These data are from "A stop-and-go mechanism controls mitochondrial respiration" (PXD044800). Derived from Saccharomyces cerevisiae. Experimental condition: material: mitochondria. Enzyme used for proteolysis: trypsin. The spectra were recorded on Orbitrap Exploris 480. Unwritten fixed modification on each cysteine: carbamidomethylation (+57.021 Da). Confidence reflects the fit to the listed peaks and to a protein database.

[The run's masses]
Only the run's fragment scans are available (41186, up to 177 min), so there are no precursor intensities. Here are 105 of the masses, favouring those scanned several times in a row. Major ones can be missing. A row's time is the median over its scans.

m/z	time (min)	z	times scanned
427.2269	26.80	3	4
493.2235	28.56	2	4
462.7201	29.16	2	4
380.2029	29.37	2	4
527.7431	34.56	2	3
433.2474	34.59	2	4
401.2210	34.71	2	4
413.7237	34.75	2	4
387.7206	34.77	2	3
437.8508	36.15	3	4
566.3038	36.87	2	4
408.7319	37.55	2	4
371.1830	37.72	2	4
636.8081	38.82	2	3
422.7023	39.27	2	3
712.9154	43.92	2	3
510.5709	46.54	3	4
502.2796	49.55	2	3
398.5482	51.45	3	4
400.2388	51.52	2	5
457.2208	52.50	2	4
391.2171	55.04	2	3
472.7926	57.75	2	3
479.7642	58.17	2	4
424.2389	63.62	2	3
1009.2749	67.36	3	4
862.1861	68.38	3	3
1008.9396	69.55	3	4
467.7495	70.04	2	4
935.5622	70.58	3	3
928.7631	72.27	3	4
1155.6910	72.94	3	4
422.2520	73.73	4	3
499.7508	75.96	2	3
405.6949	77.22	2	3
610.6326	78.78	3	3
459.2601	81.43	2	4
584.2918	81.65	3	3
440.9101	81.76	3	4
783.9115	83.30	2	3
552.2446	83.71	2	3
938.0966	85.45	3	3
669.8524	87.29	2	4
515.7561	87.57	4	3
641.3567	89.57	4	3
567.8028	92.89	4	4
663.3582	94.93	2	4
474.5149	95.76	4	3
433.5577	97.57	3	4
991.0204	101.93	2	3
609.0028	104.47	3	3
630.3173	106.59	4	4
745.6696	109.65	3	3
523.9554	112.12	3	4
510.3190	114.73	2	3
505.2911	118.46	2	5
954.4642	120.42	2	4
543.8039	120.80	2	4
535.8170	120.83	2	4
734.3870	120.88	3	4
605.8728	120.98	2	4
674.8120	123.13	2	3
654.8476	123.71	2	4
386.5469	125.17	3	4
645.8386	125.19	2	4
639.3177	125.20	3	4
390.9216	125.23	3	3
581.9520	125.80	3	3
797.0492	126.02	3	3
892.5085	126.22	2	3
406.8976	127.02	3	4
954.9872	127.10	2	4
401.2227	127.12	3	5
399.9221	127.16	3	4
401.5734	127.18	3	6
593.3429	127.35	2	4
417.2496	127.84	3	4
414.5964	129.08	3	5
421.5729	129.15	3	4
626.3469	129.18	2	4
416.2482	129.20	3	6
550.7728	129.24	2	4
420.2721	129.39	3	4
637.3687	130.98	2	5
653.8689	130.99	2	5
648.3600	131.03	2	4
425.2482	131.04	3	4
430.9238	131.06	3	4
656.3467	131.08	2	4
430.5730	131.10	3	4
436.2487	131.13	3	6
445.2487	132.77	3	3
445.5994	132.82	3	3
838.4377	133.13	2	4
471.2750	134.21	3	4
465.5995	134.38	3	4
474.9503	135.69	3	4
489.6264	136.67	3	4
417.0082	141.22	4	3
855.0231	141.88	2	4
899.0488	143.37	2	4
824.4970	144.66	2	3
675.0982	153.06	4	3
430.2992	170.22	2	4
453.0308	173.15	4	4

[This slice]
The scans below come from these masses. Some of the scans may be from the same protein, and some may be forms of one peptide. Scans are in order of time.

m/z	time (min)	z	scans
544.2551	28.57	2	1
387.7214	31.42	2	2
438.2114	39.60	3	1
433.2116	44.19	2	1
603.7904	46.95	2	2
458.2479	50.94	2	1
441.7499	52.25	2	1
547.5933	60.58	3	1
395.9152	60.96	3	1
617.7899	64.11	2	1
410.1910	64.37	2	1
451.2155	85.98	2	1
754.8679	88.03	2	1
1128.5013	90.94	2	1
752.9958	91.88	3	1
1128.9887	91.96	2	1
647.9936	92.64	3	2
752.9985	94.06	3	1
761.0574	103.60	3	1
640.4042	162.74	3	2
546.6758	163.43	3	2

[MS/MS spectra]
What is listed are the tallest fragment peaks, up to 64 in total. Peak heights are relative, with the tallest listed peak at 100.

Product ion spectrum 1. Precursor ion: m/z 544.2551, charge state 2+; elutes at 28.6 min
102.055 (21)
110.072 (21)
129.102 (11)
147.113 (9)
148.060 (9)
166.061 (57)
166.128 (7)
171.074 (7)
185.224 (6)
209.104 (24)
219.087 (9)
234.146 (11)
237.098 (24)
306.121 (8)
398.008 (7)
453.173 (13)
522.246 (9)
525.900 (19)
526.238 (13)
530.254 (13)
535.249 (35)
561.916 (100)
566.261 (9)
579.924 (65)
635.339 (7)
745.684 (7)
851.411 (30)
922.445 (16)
What it could be:
* (fo)-HASELSSNSK, probability 90%
From: Peroxisomal catalase A (CTA1, P15202)
Explained peaks: imm(E) at 102.055; imm(H) at 110.072; y_1-18 at 129.102; y_1 at 147.113; b_1 at 166.061; a_2 at 209.104; b_2-18 at 219.087; y_2 at 234.146; b_2 at 237.098; b_3-18 at 306.121; b_4 at 453.173; y_5 at 522.246; p-18^2 at 535.249; b_5 at 566.261; y_6 at 635.339; y_8 at 851.411; y_9 at 922.445

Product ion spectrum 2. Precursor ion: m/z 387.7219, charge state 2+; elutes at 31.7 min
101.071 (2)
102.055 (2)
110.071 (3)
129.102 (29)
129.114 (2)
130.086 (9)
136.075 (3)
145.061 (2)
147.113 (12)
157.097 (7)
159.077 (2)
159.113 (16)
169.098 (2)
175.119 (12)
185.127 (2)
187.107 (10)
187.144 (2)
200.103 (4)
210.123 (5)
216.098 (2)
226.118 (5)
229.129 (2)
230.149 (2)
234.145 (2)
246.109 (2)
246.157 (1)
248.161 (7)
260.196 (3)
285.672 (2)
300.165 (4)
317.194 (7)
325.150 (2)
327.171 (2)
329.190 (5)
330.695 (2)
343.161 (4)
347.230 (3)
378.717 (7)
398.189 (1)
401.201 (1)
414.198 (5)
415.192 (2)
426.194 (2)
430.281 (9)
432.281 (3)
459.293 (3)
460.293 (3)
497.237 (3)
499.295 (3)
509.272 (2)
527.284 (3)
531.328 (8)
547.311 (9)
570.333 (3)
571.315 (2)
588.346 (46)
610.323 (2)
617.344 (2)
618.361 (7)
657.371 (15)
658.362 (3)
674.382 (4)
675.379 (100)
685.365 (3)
What it could be:
* (fo)-AKDALTK, probability 90%
From: Plasma membrane ATPase 1 (PMA1, P05030) (or a close relative)
Explained peaks: y_1-18 at 129.102; y_1-17 at 130.086; y_1 at 147.113; b_2-18 at 210.123; y_2-18 at 230.149; y_2 at 248.161; b_3-18 at 325.150; b_3 at 343.161; p-18^2 at 378.717; b_4 at 414.198; y_4 at 432.281; b_5-18 at 509.272; b_5 at 527.284; y_5 at 547.311; b_6-18 at 610.323

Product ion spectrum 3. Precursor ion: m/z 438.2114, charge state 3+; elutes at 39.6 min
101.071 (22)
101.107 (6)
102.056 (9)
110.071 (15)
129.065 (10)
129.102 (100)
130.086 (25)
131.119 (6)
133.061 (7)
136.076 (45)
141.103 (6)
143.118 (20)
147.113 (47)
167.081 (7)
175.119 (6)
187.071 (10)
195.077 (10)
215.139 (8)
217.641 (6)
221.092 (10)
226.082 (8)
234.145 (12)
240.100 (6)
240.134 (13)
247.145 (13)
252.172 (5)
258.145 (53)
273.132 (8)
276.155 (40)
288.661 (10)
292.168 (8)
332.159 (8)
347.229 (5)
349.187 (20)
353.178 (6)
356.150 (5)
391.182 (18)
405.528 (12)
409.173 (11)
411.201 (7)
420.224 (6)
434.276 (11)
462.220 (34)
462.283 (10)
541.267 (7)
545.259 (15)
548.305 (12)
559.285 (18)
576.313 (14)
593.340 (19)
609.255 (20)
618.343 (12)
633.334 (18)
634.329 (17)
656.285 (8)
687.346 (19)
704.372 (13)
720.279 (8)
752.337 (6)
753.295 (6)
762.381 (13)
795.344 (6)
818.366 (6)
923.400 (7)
What it could be:
* KYGLNQM(ox)ADEK, probability 99%
From: Plasma membrane ATPase 1 (PMA1, P05030)
Explained peaks: imm(Q) at 101.071; a_1 at 101.107; imm(E) at 102.056; y_1-18 at 129.102; y_1-17 at 130.086; imm(Y) at 136.076; y_1 at 147.113; internal AD at 187.071; internal YG at 221.092; y_2-18 at 258.145; y_2 at 276.155; b_5^2 at 288.661; b_2 at 292.168; b_3-17 at 332.159; b_3 at 349.187; y_3 at 391.182; y_4 at 462.220; y_5-64 at 545.259; b_5-17 at 559.285; b_5 at 576.313; y_5 at 609.255; b_6-17 at 687.346; b_6 at 704.372

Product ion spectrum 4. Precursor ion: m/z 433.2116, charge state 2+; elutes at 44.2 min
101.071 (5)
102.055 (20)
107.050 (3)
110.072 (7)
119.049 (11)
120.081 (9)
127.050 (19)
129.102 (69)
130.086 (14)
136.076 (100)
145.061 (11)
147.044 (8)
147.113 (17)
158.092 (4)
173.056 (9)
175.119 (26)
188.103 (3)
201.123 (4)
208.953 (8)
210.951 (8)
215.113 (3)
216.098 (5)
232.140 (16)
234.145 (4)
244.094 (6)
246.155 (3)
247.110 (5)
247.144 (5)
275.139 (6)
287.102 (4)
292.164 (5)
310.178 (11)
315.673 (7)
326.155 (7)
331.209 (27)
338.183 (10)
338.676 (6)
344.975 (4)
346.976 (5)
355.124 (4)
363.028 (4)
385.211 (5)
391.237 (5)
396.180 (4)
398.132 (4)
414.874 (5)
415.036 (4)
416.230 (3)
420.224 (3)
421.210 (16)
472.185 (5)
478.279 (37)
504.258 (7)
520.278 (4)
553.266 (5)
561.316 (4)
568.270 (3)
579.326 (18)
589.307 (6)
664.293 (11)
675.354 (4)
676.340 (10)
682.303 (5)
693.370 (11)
What it could be:
* GDNTFVGR, probability 99%
From: Plasma membrane ATPase 1 (PMA1, P05030) (or a close relative)
Explained peaks: imm(F) at 120.081; a_2 at 145.061; y_1-17 at 158.092; b_2 at 173.056; y_1 at 175.119; y_2-17 at 215.113; y_2 at 232.140; b_3 at 287.102; y_3 at 331.209; y_6-18^2 at 338.183; y_6-17^2 at 338.676; y_4 at 478.279; y_5-18 at 561.316; y_5 at 579.326; y_6-18 at 675.354; y_6-17 at 676.340; y_6 at 693.370

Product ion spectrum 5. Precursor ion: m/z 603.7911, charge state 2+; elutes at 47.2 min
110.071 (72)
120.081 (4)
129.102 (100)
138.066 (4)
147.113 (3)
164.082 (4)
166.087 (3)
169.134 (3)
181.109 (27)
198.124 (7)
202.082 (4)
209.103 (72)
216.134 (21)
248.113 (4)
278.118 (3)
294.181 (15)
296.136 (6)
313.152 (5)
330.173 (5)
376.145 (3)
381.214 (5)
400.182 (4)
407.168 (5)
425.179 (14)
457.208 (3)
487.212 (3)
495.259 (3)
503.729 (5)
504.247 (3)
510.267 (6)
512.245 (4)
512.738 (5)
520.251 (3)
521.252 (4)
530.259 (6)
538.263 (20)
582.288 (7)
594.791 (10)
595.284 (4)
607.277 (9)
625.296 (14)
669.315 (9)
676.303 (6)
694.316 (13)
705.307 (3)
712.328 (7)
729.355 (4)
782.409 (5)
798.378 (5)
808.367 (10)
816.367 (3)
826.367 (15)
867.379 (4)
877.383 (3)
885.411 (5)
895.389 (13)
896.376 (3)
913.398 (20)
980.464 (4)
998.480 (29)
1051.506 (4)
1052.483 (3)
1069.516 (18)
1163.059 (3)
What it could be:
* HASELSSNSKF, probability 99%
From: Peroxisomal catalase A (CTA1, P15202)
Explained peaks: imm(H) at 110.071; imm(F) at 120.081; y_1 at 166.087; a_2 at 181.109; internal SK-18 at 198.124; internal SN at 202.082; b_2 at 209.103; internal SK at 216.134; y_2 at 294.181; b_3 at 296.136; b_6^2 at 313.152; internal SSNS at 376.145; y_3 at 381.214; b_4-18 at 407.168; b_4 at 425.179; b_9^2 at 457.208; y_4 at 495.259; a_5 at 510.267; b_10-18^2 at 512.245; b_10-17^2 at 512.738; b_5-18 at 520.251; b_10^2 at 521.252; b_5 at 538.263; y_5 at 582.288; p-18^2 at 594.791; p-17^2 at 595.284; b_6-18 at 607.277; b_6 at 625.296; y_6 at 669.315; b_7-18 at 694.316; b_7 at 712.328; y_7 at 782.409; a_8 at 798.378; b_8-18 at 808.367; b_8 at 826.367; a_9 at 885.411; b_9-18 at 895.389; b_9-17 at 896.376; b_9 at 913.398; y_9-18 at 980.464; y_9 at 998.480; y_10-18 at 1051.506; y_10-17 at 1052.483; y_10 at 1069.516

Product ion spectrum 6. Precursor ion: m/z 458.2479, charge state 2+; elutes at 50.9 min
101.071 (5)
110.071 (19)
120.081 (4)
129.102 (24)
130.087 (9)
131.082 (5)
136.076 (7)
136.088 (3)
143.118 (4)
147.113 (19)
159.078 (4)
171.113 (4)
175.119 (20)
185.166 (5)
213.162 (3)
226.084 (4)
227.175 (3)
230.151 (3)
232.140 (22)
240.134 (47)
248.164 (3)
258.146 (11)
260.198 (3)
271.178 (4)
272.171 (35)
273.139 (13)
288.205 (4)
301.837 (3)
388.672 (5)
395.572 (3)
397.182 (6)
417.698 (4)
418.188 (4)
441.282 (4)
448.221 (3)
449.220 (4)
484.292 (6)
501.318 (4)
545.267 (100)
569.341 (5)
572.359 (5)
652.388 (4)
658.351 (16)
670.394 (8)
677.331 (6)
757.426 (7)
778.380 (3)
What it could be:
* GTVIPTDGR, probability 99%
From: Plasma membrane ATPase 1 (PMA1, P05030)
Explained peaks: a_2 at 131.082; b_2 at 159.078; y_1 at 175.119; internal VI-28 at 185.166; internal VI at 213.162; a_3 at 230.151; y_2 at 232.140; b_3-18 at 240.134; b_3 at 258.146; y_5^2 at 273.139; y_4 at 448.221; y_5 at 545.267; b_6 at 569.341; y_6 at 658.351; y_7 at 757.426

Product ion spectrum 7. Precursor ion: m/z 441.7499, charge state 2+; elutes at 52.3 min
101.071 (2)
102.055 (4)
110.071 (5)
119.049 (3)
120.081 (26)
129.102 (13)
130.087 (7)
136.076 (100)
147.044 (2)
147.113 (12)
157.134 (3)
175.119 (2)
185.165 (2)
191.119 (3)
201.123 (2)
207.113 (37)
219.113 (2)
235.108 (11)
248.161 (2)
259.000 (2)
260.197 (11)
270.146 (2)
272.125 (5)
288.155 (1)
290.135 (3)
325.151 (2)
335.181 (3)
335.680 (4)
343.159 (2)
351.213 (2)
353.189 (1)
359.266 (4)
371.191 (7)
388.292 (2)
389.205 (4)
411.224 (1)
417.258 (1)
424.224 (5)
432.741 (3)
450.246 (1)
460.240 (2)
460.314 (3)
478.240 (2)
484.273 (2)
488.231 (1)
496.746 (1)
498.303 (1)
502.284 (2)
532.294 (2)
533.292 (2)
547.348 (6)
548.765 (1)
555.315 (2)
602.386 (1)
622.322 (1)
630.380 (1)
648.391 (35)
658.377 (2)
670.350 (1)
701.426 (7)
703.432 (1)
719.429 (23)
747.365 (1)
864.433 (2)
What it could be:
* YATSTVLK, probability 99%
From: GTP-binding protein YPT1 (YPT1, P01123)
Explained peaks: y_1-18 at 129.102; y_1-17 at 130.087; imm(Y) at 136.076; y_1 at 147.113; internal TV at 201.123; a_2 at 207.113; b_2 at 235.108; y_2 at 260.197; internal STV-18 at 270.146; internal TST-18 at 272.125; internal STV at 288.155; internal TST at 290.135; y_7-18^2 at 351.213; y_3 at 359.266; internal TSTV at 389.205; p-18^2 at 432.741; y_4 at 460.314; y_5 at 547.348; y_6-18 at 630.380; y_6 at 648.391; y_7-18 at 701.426; y_7 at 719.429

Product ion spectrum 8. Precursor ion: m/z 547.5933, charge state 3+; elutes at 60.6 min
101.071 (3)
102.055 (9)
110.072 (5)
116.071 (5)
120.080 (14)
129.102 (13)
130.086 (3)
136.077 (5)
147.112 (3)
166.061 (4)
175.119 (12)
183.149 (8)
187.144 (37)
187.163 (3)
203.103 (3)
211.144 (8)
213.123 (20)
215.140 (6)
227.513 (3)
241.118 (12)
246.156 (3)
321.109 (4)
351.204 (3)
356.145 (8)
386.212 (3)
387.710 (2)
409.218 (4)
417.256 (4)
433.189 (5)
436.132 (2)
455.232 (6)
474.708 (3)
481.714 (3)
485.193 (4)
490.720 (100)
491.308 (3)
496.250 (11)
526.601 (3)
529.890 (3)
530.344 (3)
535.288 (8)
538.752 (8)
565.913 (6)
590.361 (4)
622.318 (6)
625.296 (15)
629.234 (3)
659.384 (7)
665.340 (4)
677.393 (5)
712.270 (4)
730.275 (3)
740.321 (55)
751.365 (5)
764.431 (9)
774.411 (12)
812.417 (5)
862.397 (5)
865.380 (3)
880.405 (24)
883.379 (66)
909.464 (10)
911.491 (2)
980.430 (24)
What it could be:
* (fo)-HYGDQTFSSSTVKR, probability 40%
* anything else, probability 60%
From: Plasma membrane ATPase 1 (PMA1, P05030), if the peptide is right
Explained peaks: imm(Q) at 101.071; imm(H) at 110.072; imm(F) at 120.080; imm(Y) at 136.077; b_1 at 166.061; y_1 at 175.119; y_5 at 590.361; b_5 at 629.234; y_6-18 at 659.384; y_6 at 677.393; b_6-18 at 712.270; b_6 at 730.275; y_7 at 764.431; y_8 at 911.491

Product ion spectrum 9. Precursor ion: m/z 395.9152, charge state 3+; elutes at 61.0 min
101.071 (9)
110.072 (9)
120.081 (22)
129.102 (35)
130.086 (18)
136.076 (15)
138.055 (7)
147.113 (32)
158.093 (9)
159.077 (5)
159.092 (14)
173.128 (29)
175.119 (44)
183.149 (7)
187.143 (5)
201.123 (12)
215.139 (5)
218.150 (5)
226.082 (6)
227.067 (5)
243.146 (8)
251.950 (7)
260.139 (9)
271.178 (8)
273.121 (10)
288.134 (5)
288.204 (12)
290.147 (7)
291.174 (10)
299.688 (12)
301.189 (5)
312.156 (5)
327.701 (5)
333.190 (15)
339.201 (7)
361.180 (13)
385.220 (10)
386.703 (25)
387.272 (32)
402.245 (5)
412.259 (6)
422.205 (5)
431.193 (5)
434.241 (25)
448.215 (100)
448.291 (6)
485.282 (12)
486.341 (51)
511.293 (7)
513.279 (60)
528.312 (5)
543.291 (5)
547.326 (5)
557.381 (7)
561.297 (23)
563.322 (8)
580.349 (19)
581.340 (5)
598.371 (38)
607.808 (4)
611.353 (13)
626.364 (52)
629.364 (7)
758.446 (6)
What it could be:
* KTLANTAVVIR, probability 99%
From: Plasma membrane ATPase 1 (PMA1, P05030)
Explained peaks: y_1-17 at 158.093; y_1 at 175.119; y_2-17 at 271.178; y_2 at 288.204; y_3 at 387.272; y_4 at 486.341; b_5-17 at 511.293; b_5 at 528.312; y_5 at 557.381; b_6-18 at 611.353; b_6 at 629.364
Looks chimeric with: LRDQLLSADR, charge 3, m/z 396.22; its peaks: y_2 at 290.147; b_3 at 385.220; y_4 at 448.215; b_4 at 513.279; y_5 at 561.297; b_5 at 626.364

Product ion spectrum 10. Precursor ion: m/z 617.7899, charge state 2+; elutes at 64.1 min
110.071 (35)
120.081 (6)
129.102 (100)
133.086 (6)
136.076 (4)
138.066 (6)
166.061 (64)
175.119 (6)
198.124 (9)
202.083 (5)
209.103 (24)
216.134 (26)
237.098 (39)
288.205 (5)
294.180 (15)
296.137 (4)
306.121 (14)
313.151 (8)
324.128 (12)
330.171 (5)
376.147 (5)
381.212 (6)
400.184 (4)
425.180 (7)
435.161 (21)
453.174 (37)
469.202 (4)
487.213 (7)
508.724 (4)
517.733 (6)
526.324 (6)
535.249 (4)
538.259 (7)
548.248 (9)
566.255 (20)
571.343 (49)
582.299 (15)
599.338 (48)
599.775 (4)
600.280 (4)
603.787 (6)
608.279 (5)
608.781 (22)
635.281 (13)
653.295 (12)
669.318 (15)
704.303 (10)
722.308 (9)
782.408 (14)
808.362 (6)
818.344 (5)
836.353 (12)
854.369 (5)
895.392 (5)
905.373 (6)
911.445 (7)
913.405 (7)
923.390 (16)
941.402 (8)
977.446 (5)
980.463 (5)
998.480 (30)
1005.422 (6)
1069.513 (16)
Relative to scan 5, the neutral mass is about 28.00 Da heavier. Recurring here: that scan's y_2, y_3, y_5, y_6, y_7, y_9 and y_10. Shifted by that mass: scan 5's b_2 to 237.098, b_3 to 324.128, b_4 to 453.174, b_5 to 566.255, b_6 to 653.295.
What it could be:
* (fo)-HASELSSNSKF, probability 85%
* anything else, probability 15%
From: Peroxisomal catalase A (CTA1, P15202)
Explained peaks: imm(H) at 110.071; imm(F) at 120.081; a_1 at 138.066; b_1 at 166.061; internal SK-18 at 198.124; internal SN at 202.083; a_2 at 209.103; internal SK at 216.134; b_2 at 237.098; y_2 at 294.180; a_3 at 296.137; b_3-18 at 306.121; b_3 at 324.128; internal SSNS at 376.147; y_3 at 381.212; a_4 at 425.180; b_4-18 at 435.161; b_4 at 453.174; b_10^2 at 535.249; a_5 at 538.259; b_5-18 at 548.248; b_5 at 566.255; y_5 at 582.299; p-18^2 at 608.781; b_6-18 at 635.281; b_6 at 653.295; y_6 at 669.318; b_7-18 at 722.308; y_7 at 782.408; b_8-18 at 836.353; b_8 at 854.369; y_8 at 911.445; a_9 at 913.405; b_9-18 at 923.390; b_9 at 941.402; y_9-18 at 980.463; y_9 at 998.480; y_10 at 1069.513

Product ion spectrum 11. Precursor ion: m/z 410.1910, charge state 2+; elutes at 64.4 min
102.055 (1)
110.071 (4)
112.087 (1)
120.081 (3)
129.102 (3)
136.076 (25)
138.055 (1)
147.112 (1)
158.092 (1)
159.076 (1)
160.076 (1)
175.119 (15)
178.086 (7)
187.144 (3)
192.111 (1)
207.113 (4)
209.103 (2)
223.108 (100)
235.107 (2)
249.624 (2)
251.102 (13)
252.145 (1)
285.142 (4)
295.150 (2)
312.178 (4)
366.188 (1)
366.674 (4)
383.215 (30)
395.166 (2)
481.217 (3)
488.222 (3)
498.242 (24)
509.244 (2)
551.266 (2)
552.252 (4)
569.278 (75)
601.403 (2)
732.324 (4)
What it could be:
* SYADAHR, probability 99%
From: Peroxisomal catalase A (CTA1, P15202)
Explained peaks: imm(H) at 110.071; imm(R-17) at 112.087; imm(Y) at 136.076; y_1-17 at 158.092; y_1 at 175.119; internal YA-28 at 207.113; internal AH at 209.103; a_2 at 223.108; internal YA at 235.107; y_4^2 at 249.624; b_2 at 251.102; y_5^2 at 285.142; y_2-17 at 295.150; y_2 at 312.178; y_3-17 at 366.188; y_6^2 at 366.674; y_3 at 383.215; internal ADAH at 395.166; y_4-17 at 481.217; y_4 at 498.242; y_5-18 at 551.266; y_5-17 at 552.252; y_5 at 569.278

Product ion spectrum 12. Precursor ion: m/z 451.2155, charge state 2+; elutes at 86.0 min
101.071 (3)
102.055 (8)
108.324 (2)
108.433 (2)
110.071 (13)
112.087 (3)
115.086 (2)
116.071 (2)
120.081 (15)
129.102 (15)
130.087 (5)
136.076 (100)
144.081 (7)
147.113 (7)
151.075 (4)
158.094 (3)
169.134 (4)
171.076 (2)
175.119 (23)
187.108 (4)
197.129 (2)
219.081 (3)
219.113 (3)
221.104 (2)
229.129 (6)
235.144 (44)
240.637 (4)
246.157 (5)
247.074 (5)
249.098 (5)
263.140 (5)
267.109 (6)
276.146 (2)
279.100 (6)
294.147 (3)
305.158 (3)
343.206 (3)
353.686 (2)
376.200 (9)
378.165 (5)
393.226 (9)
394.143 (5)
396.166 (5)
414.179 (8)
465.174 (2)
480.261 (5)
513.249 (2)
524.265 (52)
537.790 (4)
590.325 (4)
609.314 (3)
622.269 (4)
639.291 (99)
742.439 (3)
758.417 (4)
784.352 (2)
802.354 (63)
What it could be:
* VYDMFAR, probability 99%
From: Peroxisomal catalase A (CTA1, P15202)
Explained peaks: imm(R-17) at 112.087; imm(F) at 120.081; imm(Y) at 136.076; y_1-17 at 158.094; y_1 at 175.119; internal DM-28 at 219.081; internal FA at 219.113; y_2-17 at 229.129; a_2 at 235.144; y_2 at 246.157; internal DM at 247.074; b_2 at 263.140; internal YD at 279.100; y_3-17 at 376.200; b_3 at 378.165; y_3 at 393.226; internal DMF at 394.143; y_4 at 524.265; y_5-17 at 622.269; y_5 at 639.291; y_6-18 at 784.352; y_6 at 802.354

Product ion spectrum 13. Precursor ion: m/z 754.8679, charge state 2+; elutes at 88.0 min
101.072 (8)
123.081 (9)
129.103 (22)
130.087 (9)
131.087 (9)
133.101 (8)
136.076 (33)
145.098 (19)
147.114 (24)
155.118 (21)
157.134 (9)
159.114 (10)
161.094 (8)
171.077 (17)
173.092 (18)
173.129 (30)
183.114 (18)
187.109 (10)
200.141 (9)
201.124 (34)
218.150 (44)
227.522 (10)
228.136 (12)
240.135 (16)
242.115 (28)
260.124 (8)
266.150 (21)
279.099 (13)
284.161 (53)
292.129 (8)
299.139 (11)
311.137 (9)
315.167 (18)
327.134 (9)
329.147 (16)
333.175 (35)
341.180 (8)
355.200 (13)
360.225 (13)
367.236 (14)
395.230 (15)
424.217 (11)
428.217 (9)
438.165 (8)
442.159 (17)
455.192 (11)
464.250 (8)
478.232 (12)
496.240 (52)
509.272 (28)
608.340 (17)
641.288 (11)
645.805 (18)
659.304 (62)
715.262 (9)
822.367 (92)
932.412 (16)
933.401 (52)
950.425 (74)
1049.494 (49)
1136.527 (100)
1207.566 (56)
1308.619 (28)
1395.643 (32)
What it could be:
* LSTASVQYYYDAK, probability 99%
From: MICOS subunit MIC26 (MIC26, P50087)
Explained peaks: imm(Q) at 101.072; y_1-18 at 129.103; y_1-17 at 130.087; imm(Y) at 136.076; internal TA-28 at 145.098; y_1 at 147.114; internal SV-28 at 159.114; internal TA at 173.092; a_2 at 173.129; b_2-18 at 183.114; internal SV at 187.109; y_2-18 at 200.141; b_2 at 201.124; y_2 at 218.150; internal VQ at 228.136; internal STA-18 at 242.115; internal STA at 260.124; internal YD at 279.099; b_3-18 at 284.161; internal QY at 292.129; internal YY-28 at 299.139; y_3-18 at 315.167; internal YY at 327.134; y_3 at 333.175; b_4-18 at 355.200; internal YYD at 442.159; internal QYY at 455.192; y_4-18 at 478.232; y_4 at 496.240; y_5-18 at 641.288; y_11-18^2 at 645.805; y_5 at 659.304; y_6 at 822.367; y_7-18 at 932.412; y_7-17 at 933.401; y_7 at 950.425; y_8 at 1049.494; y_9 at 1136.527; y_10 at 1207.566; y_11 at 1308.619; y_12 at 1395.643

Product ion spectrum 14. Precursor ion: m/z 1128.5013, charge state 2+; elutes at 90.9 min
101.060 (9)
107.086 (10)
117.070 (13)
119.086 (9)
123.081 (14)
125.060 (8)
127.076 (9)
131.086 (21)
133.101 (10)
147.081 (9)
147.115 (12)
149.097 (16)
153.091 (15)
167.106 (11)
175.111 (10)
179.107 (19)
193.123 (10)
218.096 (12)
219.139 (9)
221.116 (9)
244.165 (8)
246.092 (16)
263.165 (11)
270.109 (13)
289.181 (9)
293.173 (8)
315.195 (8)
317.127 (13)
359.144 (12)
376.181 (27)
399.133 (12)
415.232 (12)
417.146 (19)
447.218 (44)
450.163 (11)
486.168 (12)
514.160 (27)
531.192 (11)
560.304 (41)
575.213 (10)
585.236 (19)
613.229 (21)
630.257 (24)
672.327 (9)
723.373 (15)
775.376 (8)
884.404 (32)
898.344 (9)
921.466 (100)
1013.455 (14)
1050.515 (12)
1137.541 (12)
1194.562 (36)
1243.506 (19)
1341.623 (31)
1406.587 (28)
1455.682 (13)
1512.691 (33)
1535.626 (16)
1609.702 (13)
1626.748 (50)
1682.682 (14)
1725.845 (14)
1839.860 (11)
What it could be:
* DGPM(ox)NVNGNFGSEPTYLANDK, probability 99%
From: Peroxisomal catalase A (CTA1, P15202)
Explained peaks: y_1 at 147.115; b_3 at 270.109; y_3 at 376.181; b_4-18 at 399.133; b_4 at 417.146; y_4 at 447.218; b_5-17 at 514.160; b_5 at 531.192; y_5 at 560.304; b_6-17 at 613.229; b_6 at 630.257; y_6 at 723.373; b_9-17 at 898.344; y_8 at 921.466; y_9 at 1050.515; y_10 at 1137.541; y_11 at 1194.562; y_12 at 1341.623; y_13 at 1455.682; y_14 at 1512.691; y_15-17 at 1609.702; y_15 at 1626.748; y_17 at 1839.860
Looks chimeric with: NMAEEFEYDDEPDEQGNPK, charge 2, m/z 1128.95; its peaks: y_2 at 244.165; b_2 at 246.092; b_3 at 317.127; y_4 at 415.232; b_5 at 575.213; y_6 at 672.327; y_9 at 1013.455; y_11 at 1243.506; y_14 at 1682.682

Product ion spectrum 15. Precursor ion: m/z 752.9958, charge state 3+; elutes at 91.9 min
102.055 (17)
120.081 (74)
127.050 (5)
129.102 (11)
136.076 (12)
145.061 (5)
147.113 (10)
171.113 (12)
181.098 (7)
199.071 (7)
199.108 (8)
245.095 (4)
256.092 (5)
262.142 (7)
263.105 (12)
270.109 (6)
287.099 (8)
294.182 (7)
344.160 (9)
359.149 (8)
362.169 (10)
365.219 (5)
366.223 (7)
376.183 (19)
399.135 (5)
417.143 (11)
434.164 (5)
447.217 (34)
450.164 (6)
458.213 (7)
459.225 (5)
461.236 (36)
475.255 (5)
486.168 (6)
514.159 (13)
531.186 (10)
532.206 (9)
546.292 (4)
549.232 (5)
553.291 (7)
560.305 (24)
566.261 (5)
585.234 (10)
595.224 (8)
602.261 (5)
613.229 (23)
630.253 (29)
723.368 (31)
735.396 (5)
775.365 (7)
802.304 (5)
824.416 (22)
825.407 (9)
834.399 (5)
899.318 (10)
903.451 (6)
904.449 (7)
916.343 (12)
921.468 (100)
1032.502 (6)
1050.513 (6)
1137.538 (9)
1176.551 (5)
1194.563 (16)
Relative to scan 14, this peptide measures about 0.98 Da heavier. Recurring here: scan 14's y_3, y_4, y_5, y_6, y_8, y_9, y_10 and y_11.
What it could be:
* DGPM(ox)NVN(deam)GNFGSEPTYLANDK, probability 90%
From: Peroxisomal catalase A (CTA1, P15202)
Explained peaks: imm(E) at 102.055; imm(F) at 120.081; y_1-18 at 129.102; imm(Y) at 136.076; a_2 at 145.061; y_1 at 147.113; internal PT-28 at 171.113; internal PT-18 at 181.098; internal PT at 199.108; internal PM(ox) at 245.095; y_2 at 262.142; b_3 at 270.109; internal N(deam)GN at 287.099; internal PTY-18 at 344.160; internal PTY at 362.169; y_3 at 376.183; b_4-18 at 399.135; b_4 at 417.143; internal N(deam)GNF at 434.164; y_4 at 447.217; y_8^2 at 461.236; internal PTYL at 475.255; b_5-17 at 514.159; b_5 at 531.186; internal PTYLA at 546.292; y_5 at 560.305; b_6-64 at 566.261; a_6 at 602.261; b_6-17 at 613.229; b_6 at 630.253; y_6 at 723.368; b_8 at 802.304; y_7 at 824.416; b_9-17 at 899.318; y_8-18 at 903.451; y_8-17 at 904.449; b_9 at 916.343; y_8 at 921.468; y_9-18 at 1032.502; y_9 at 1050.513; y_10 at 1137.538; y_11-18 at 1176.551; y_11 at 1194.563

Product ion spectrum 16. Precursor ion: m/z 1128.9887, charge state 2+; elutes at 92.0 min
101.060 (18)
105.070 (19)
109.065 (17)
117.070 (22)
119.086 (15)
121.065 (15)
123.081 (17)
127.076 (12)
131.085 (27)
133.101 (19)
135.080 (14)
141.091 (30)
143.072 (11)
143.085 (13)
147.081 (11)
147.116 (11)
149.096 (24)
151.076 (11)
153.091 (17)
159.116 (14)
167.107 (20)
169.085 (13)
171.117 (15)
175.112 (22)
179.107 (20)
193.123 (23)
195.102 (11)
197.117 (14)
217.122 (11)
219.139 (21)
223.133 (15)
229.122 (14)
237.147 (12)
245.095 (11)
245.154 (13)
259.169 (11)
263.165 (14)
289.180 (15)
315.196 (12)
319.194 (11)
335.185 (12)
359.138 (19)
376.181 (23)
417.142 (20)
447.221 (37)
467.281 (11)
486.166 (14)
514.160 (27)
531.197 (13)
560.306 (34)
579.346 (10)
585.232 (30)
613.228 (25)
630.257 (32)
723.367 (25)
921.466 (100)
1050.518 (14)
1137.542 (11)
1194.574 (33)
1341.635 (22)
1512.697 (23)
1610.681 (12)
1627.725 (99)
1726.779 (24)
The same neutral mass as scan 15, in a different charge state and at about the same time. The peaks in common include scan 15's y_3, y_4, y_5, y_6, y_8, y_9, y_10 and y_11.
What it could be:
* DGPM(ox)NVN(deam)GNFGSEPTYLANDK, probability 95%
From: Peroxisomal catalase A (CTA1, P15202)
Explained peaks: internal PM(ox) at 245.095; internal PM(ox)N at 359.138; y_3 at 376.181; b_4 at 417.142; y_4 at 447.221; b_5-17 at 514.160; b_5 at 531.197; y_5 at 560.306; b_6-17 at 613.228; b_6 at 630.257; y_6 at 723.367; y_8 at 921.466; y_9 at 1050.518; y_10 at 1137.542; y_11 at 1194.574; y_12 at 1341.635; y_14 at 1512.697; y_15-17 at 1610.681; y_15 at 1627.725; y_16 at 1726.779

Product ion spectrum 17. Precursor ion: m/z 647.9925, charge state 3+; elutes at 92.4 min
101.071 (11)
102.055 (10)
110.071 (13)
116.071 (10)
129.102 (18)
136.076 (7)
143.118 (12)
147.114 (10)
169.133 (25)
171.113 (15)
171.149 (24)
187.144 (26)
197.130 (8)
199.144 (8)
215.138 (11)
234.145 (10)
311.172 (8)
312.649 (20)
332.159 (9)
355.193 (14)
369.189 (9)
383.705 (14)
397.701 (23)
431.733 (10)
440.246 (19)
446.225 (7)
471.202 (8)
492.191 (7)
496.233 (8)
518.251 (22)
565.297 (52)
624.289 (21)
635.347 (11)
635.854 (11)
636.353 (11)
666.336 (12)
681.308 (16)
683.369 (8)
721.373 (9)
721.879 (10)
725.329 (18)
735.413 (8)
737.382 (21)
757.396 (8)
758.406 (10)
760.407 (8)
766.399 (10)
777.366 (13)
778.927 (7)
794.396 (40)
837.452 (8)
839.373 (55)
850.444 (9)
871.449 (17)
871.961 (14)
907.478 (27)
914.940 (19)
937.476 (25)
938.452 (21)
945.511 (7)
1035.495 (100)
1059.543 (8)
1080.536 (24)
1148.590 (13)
What it could be:
* LGPNFHQIPVNCPYASK, probability 99%
From: Peroxisomal catalase A (CTA1, P15202)
Explained peaks: imm(Q) at 101.071; imm(H) at 110.071; y_1-18 at 129.102; imm(Y) at 136.076; a_2 at 143.118; y_1 at 147.114; internal PV-28 at 169.133; b_2 at 171.113; internal PV at 197.130; y_2 at 234.145; internal PVN at 311.172; internal PYA at 332.159; b_7^2 at 397.701; internal PVNC at 471.202; internal CPYA at 492.191; internal PNFH at 496.233; y_9^2 at 518.251; y_5 at 565.297; internal PNFHQ at 624.289; b_6 at 666.336; y_6 at 725.329; a_7 at 766.399; b_7-17 at 777.366; b_7 at 794.396; y_7 at 839.373; b_8 at 907.478; y_16^2 at 914.940; y_9 at 1035.495

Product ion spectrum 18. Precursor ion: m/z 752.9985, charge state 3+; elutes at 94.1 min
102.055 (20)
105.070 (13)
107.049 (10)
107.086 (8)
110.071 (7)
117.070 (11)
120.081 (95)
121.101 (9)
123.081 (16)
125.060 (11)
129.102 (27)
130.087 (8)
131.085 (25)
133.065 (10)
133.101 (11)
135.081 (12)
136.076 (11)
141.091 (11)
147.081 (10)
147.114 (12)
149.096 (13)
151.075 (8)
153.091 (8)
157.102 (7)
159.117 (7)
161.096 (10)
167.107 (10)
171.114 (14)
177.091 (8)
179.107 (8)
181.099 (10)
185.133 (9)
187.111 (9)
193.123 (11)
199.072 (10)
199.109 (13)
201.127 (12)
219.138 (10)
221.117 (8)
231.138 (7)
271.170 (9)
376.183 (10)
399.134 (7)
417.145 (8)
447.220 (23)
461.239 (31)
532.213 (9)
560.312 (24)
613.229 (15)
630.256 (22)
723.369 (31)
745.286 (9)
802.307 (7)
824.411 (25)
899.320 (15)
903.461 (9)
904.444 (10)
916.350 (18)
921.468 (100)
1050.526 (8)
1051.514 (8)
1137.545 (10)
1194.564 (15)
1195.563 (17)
Same precursor as scan 15, but 2 min later. The peaks in common include scan 15's y_3, y_4, y_6, y_7, y_8, y_8^2, y_10 and y_11.
What it could be:
* DGPM(ox)NVN(deam)GNFGSEPTYLANDK, probability 95%
From: Peroxisomal catalase A (CTA1, P15202)
Explained peaks: imm(E) at 102.055; imm(F) at 120.081; y_1-18 at 129.102; y_1-17 at 130.087; imm(Y) at 136.076; y_1 at 147.114; internal PT-28 at 171.114; internal PT-18 at 181.099; internal PT at 199.109; y_3 at 376.183; b_4-18 at 399.134; b_4 at 417.145; y_4 at 447.220; y_8^2 at 461.239; b_6-17 at 613.229; b_6 at 630.256; y_6 at 723.369; b_7 at 745.286; b_8 at 802.307; y_7 at 824.411; b_9-17 at 899.320; y_8-18 at 903.461; y_8-17 at 904.444; b_9 at 916.350; y_8 at 921.468; y_10 at 1137.545; y_11 at 1194.564; y_11 isotope at 1195.563

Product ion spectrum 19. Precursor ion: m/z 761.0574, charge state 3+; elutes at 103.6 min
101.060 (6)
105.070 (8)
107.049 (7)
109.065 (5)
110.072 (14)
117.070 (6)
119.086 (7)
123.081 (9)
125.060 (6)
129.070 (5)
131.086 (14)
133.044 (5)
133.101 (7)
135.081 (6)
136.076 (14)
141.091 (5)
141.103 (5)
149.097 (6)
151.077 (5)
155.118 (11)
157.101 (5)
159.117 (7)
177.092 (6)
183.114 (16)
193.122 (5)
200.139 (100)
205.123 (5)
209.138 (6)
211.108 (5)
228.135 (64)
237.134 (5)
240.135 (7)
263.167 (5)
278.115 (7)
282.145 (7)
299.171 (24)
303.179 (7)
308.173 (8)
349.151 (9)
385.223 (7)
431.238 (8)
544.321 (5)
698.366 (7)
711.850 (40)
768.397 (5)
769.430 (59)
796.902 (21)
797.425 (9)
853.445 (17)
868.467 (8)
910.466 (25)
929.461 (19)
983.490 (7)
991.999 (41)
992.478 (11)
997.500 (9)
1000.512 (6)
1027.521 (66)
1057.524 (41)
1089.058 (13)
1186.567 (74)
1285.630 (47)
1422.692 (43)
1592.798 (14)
What it could be:
* NLAYNIGIHVEGACPQIQQR, probability 99%
From: Peroxisomal catalase A (CTA1, P15202)
Explained peaks: imm(H) at 110.072; imm(C(cam)) at 133.044; imm(Y) at 136.076; a_2 at 200.139; b_2-17 at 211.108; b_2 at 228.135; internal HV at 237.134; internal YN at 278.115; b_3-17 at 282.145; b_3 at 299.171; y_2 at 303.179; internal GIH at 308.173; internal AYN at 349.151; y_6^2 at 385.223; y_3 at 431.238; y_4 at 544.321; y_12^2 at 711.850; y_13^2 at 768.397; y_6 at 769.430; y_14^2 at 796.902; y_15^2 at 853.445; y_16^2 at 910.466; y_7 at 929.461; y_17^2 at 991.999; y_8 at 1000.512; y_18^2 at 1027.521; y_9 at 1057.524; y_10 at 1186.567; y_11 at 1285.630; y_12 at 1422.692; y_14 at 1592.798

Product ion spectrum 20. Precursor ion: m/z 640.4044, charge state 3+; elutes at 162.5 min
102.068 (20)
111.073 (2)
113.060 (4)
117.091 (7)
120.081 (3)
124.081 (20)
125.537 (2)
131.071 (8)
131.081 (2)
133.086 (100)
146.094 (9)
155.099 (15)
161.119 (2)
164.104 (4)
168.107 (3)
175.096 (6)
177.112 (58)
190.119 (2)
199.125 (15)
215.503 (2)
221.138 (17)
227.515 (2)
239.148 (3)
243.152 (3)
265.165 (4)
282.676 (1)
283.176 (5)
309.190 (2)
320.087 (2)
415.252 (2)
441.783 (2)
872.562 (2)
What it could be: no peptide assigned

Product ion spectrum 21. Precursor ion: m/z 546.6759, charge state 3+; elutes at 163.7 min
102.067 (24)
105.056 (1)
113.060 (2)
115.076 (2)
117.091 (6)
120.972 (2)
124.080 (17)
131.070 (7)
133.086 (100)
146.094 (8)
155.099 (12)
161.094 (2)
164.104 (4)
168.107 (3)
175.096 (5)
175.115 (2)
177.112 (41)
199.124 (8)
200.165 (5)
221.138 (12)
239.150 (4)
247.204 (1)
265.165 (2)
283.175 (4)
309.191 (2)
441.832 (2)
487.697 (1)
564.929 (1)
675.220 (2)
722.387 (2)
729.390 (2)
What it could be: not identified

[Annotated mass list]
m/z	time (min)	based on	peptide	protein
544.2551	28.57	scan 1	(fo)-HASELSSNSK	CTA1
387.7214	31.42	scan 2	(fo)-AKDALTK	PMA1 (or a close relative)
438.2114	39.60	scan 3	KYGLNQM(ox)ADEK	PMA1
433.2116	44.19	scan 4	GDNTFVGR	PMA1 (or a close relative)
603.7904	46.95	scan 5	HASELSSNSKF	CTA1
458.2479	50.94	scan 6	GTVIPTDGR	PMA1
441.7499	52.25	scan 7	YATSTVLK	YPT1
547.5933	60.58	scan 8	(fo)-HYGDQTFSSSTVKR (only a guess)	PMA1, if the peptide is right
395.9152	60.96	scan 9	KTLANTAVVIR	PMA1
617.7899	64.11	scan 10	(fo)-HASELSSNSKF	CTA1
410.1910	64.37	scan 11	SYADAHR	CTA1
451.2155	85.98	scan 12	VYDMFAR	CTA1
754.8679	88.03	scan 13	LSTASVQYYYDAK	MIC26
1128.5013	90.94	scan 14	DGPM(ox)NVNGNFGSEPTYLANDK	CTA1
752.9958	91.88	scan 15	DGPM(ox)NVN(deam)GNFGSEPTYLANDK	CTA1
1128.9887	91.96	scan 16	DGPM(ox)NVN(deam)GNFGSEPTYLANDK	CTA1
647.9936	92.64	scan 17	LGPNFHQIPVNCPYASK	CTA1
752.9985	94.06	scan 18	DGPM(ox)NVN(deam)GNFGSEPTYLANDK	CTA1
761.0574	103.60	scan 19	NLAYNIGIHVEGACPQIQQR	CTA1
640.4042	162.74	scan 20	unlabelled	-
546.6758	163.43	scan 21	unlabelled	-

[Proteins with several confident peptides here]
- Scans 1, 5, 10, 11, 12, 14, 15, 16, 17, 18 and 19: 7 peptides of Peroxisomal catalase A (CTA1, P15202). These scans cover residues 354-360, 363-379, 387-407, 462-488 and 505-515 of its 515 residues.
- Scans 2, 3, 4, 6 and 9: 5 peptides of Plasma membrane ATPase 1 (PMA1, P05030). These scans cover residues 99-109, 174-184, 207-215, 264-271 and 436-442 of its 918 residues. 2 of the peptides could also come from a close relative. Scan 8 may belong here too.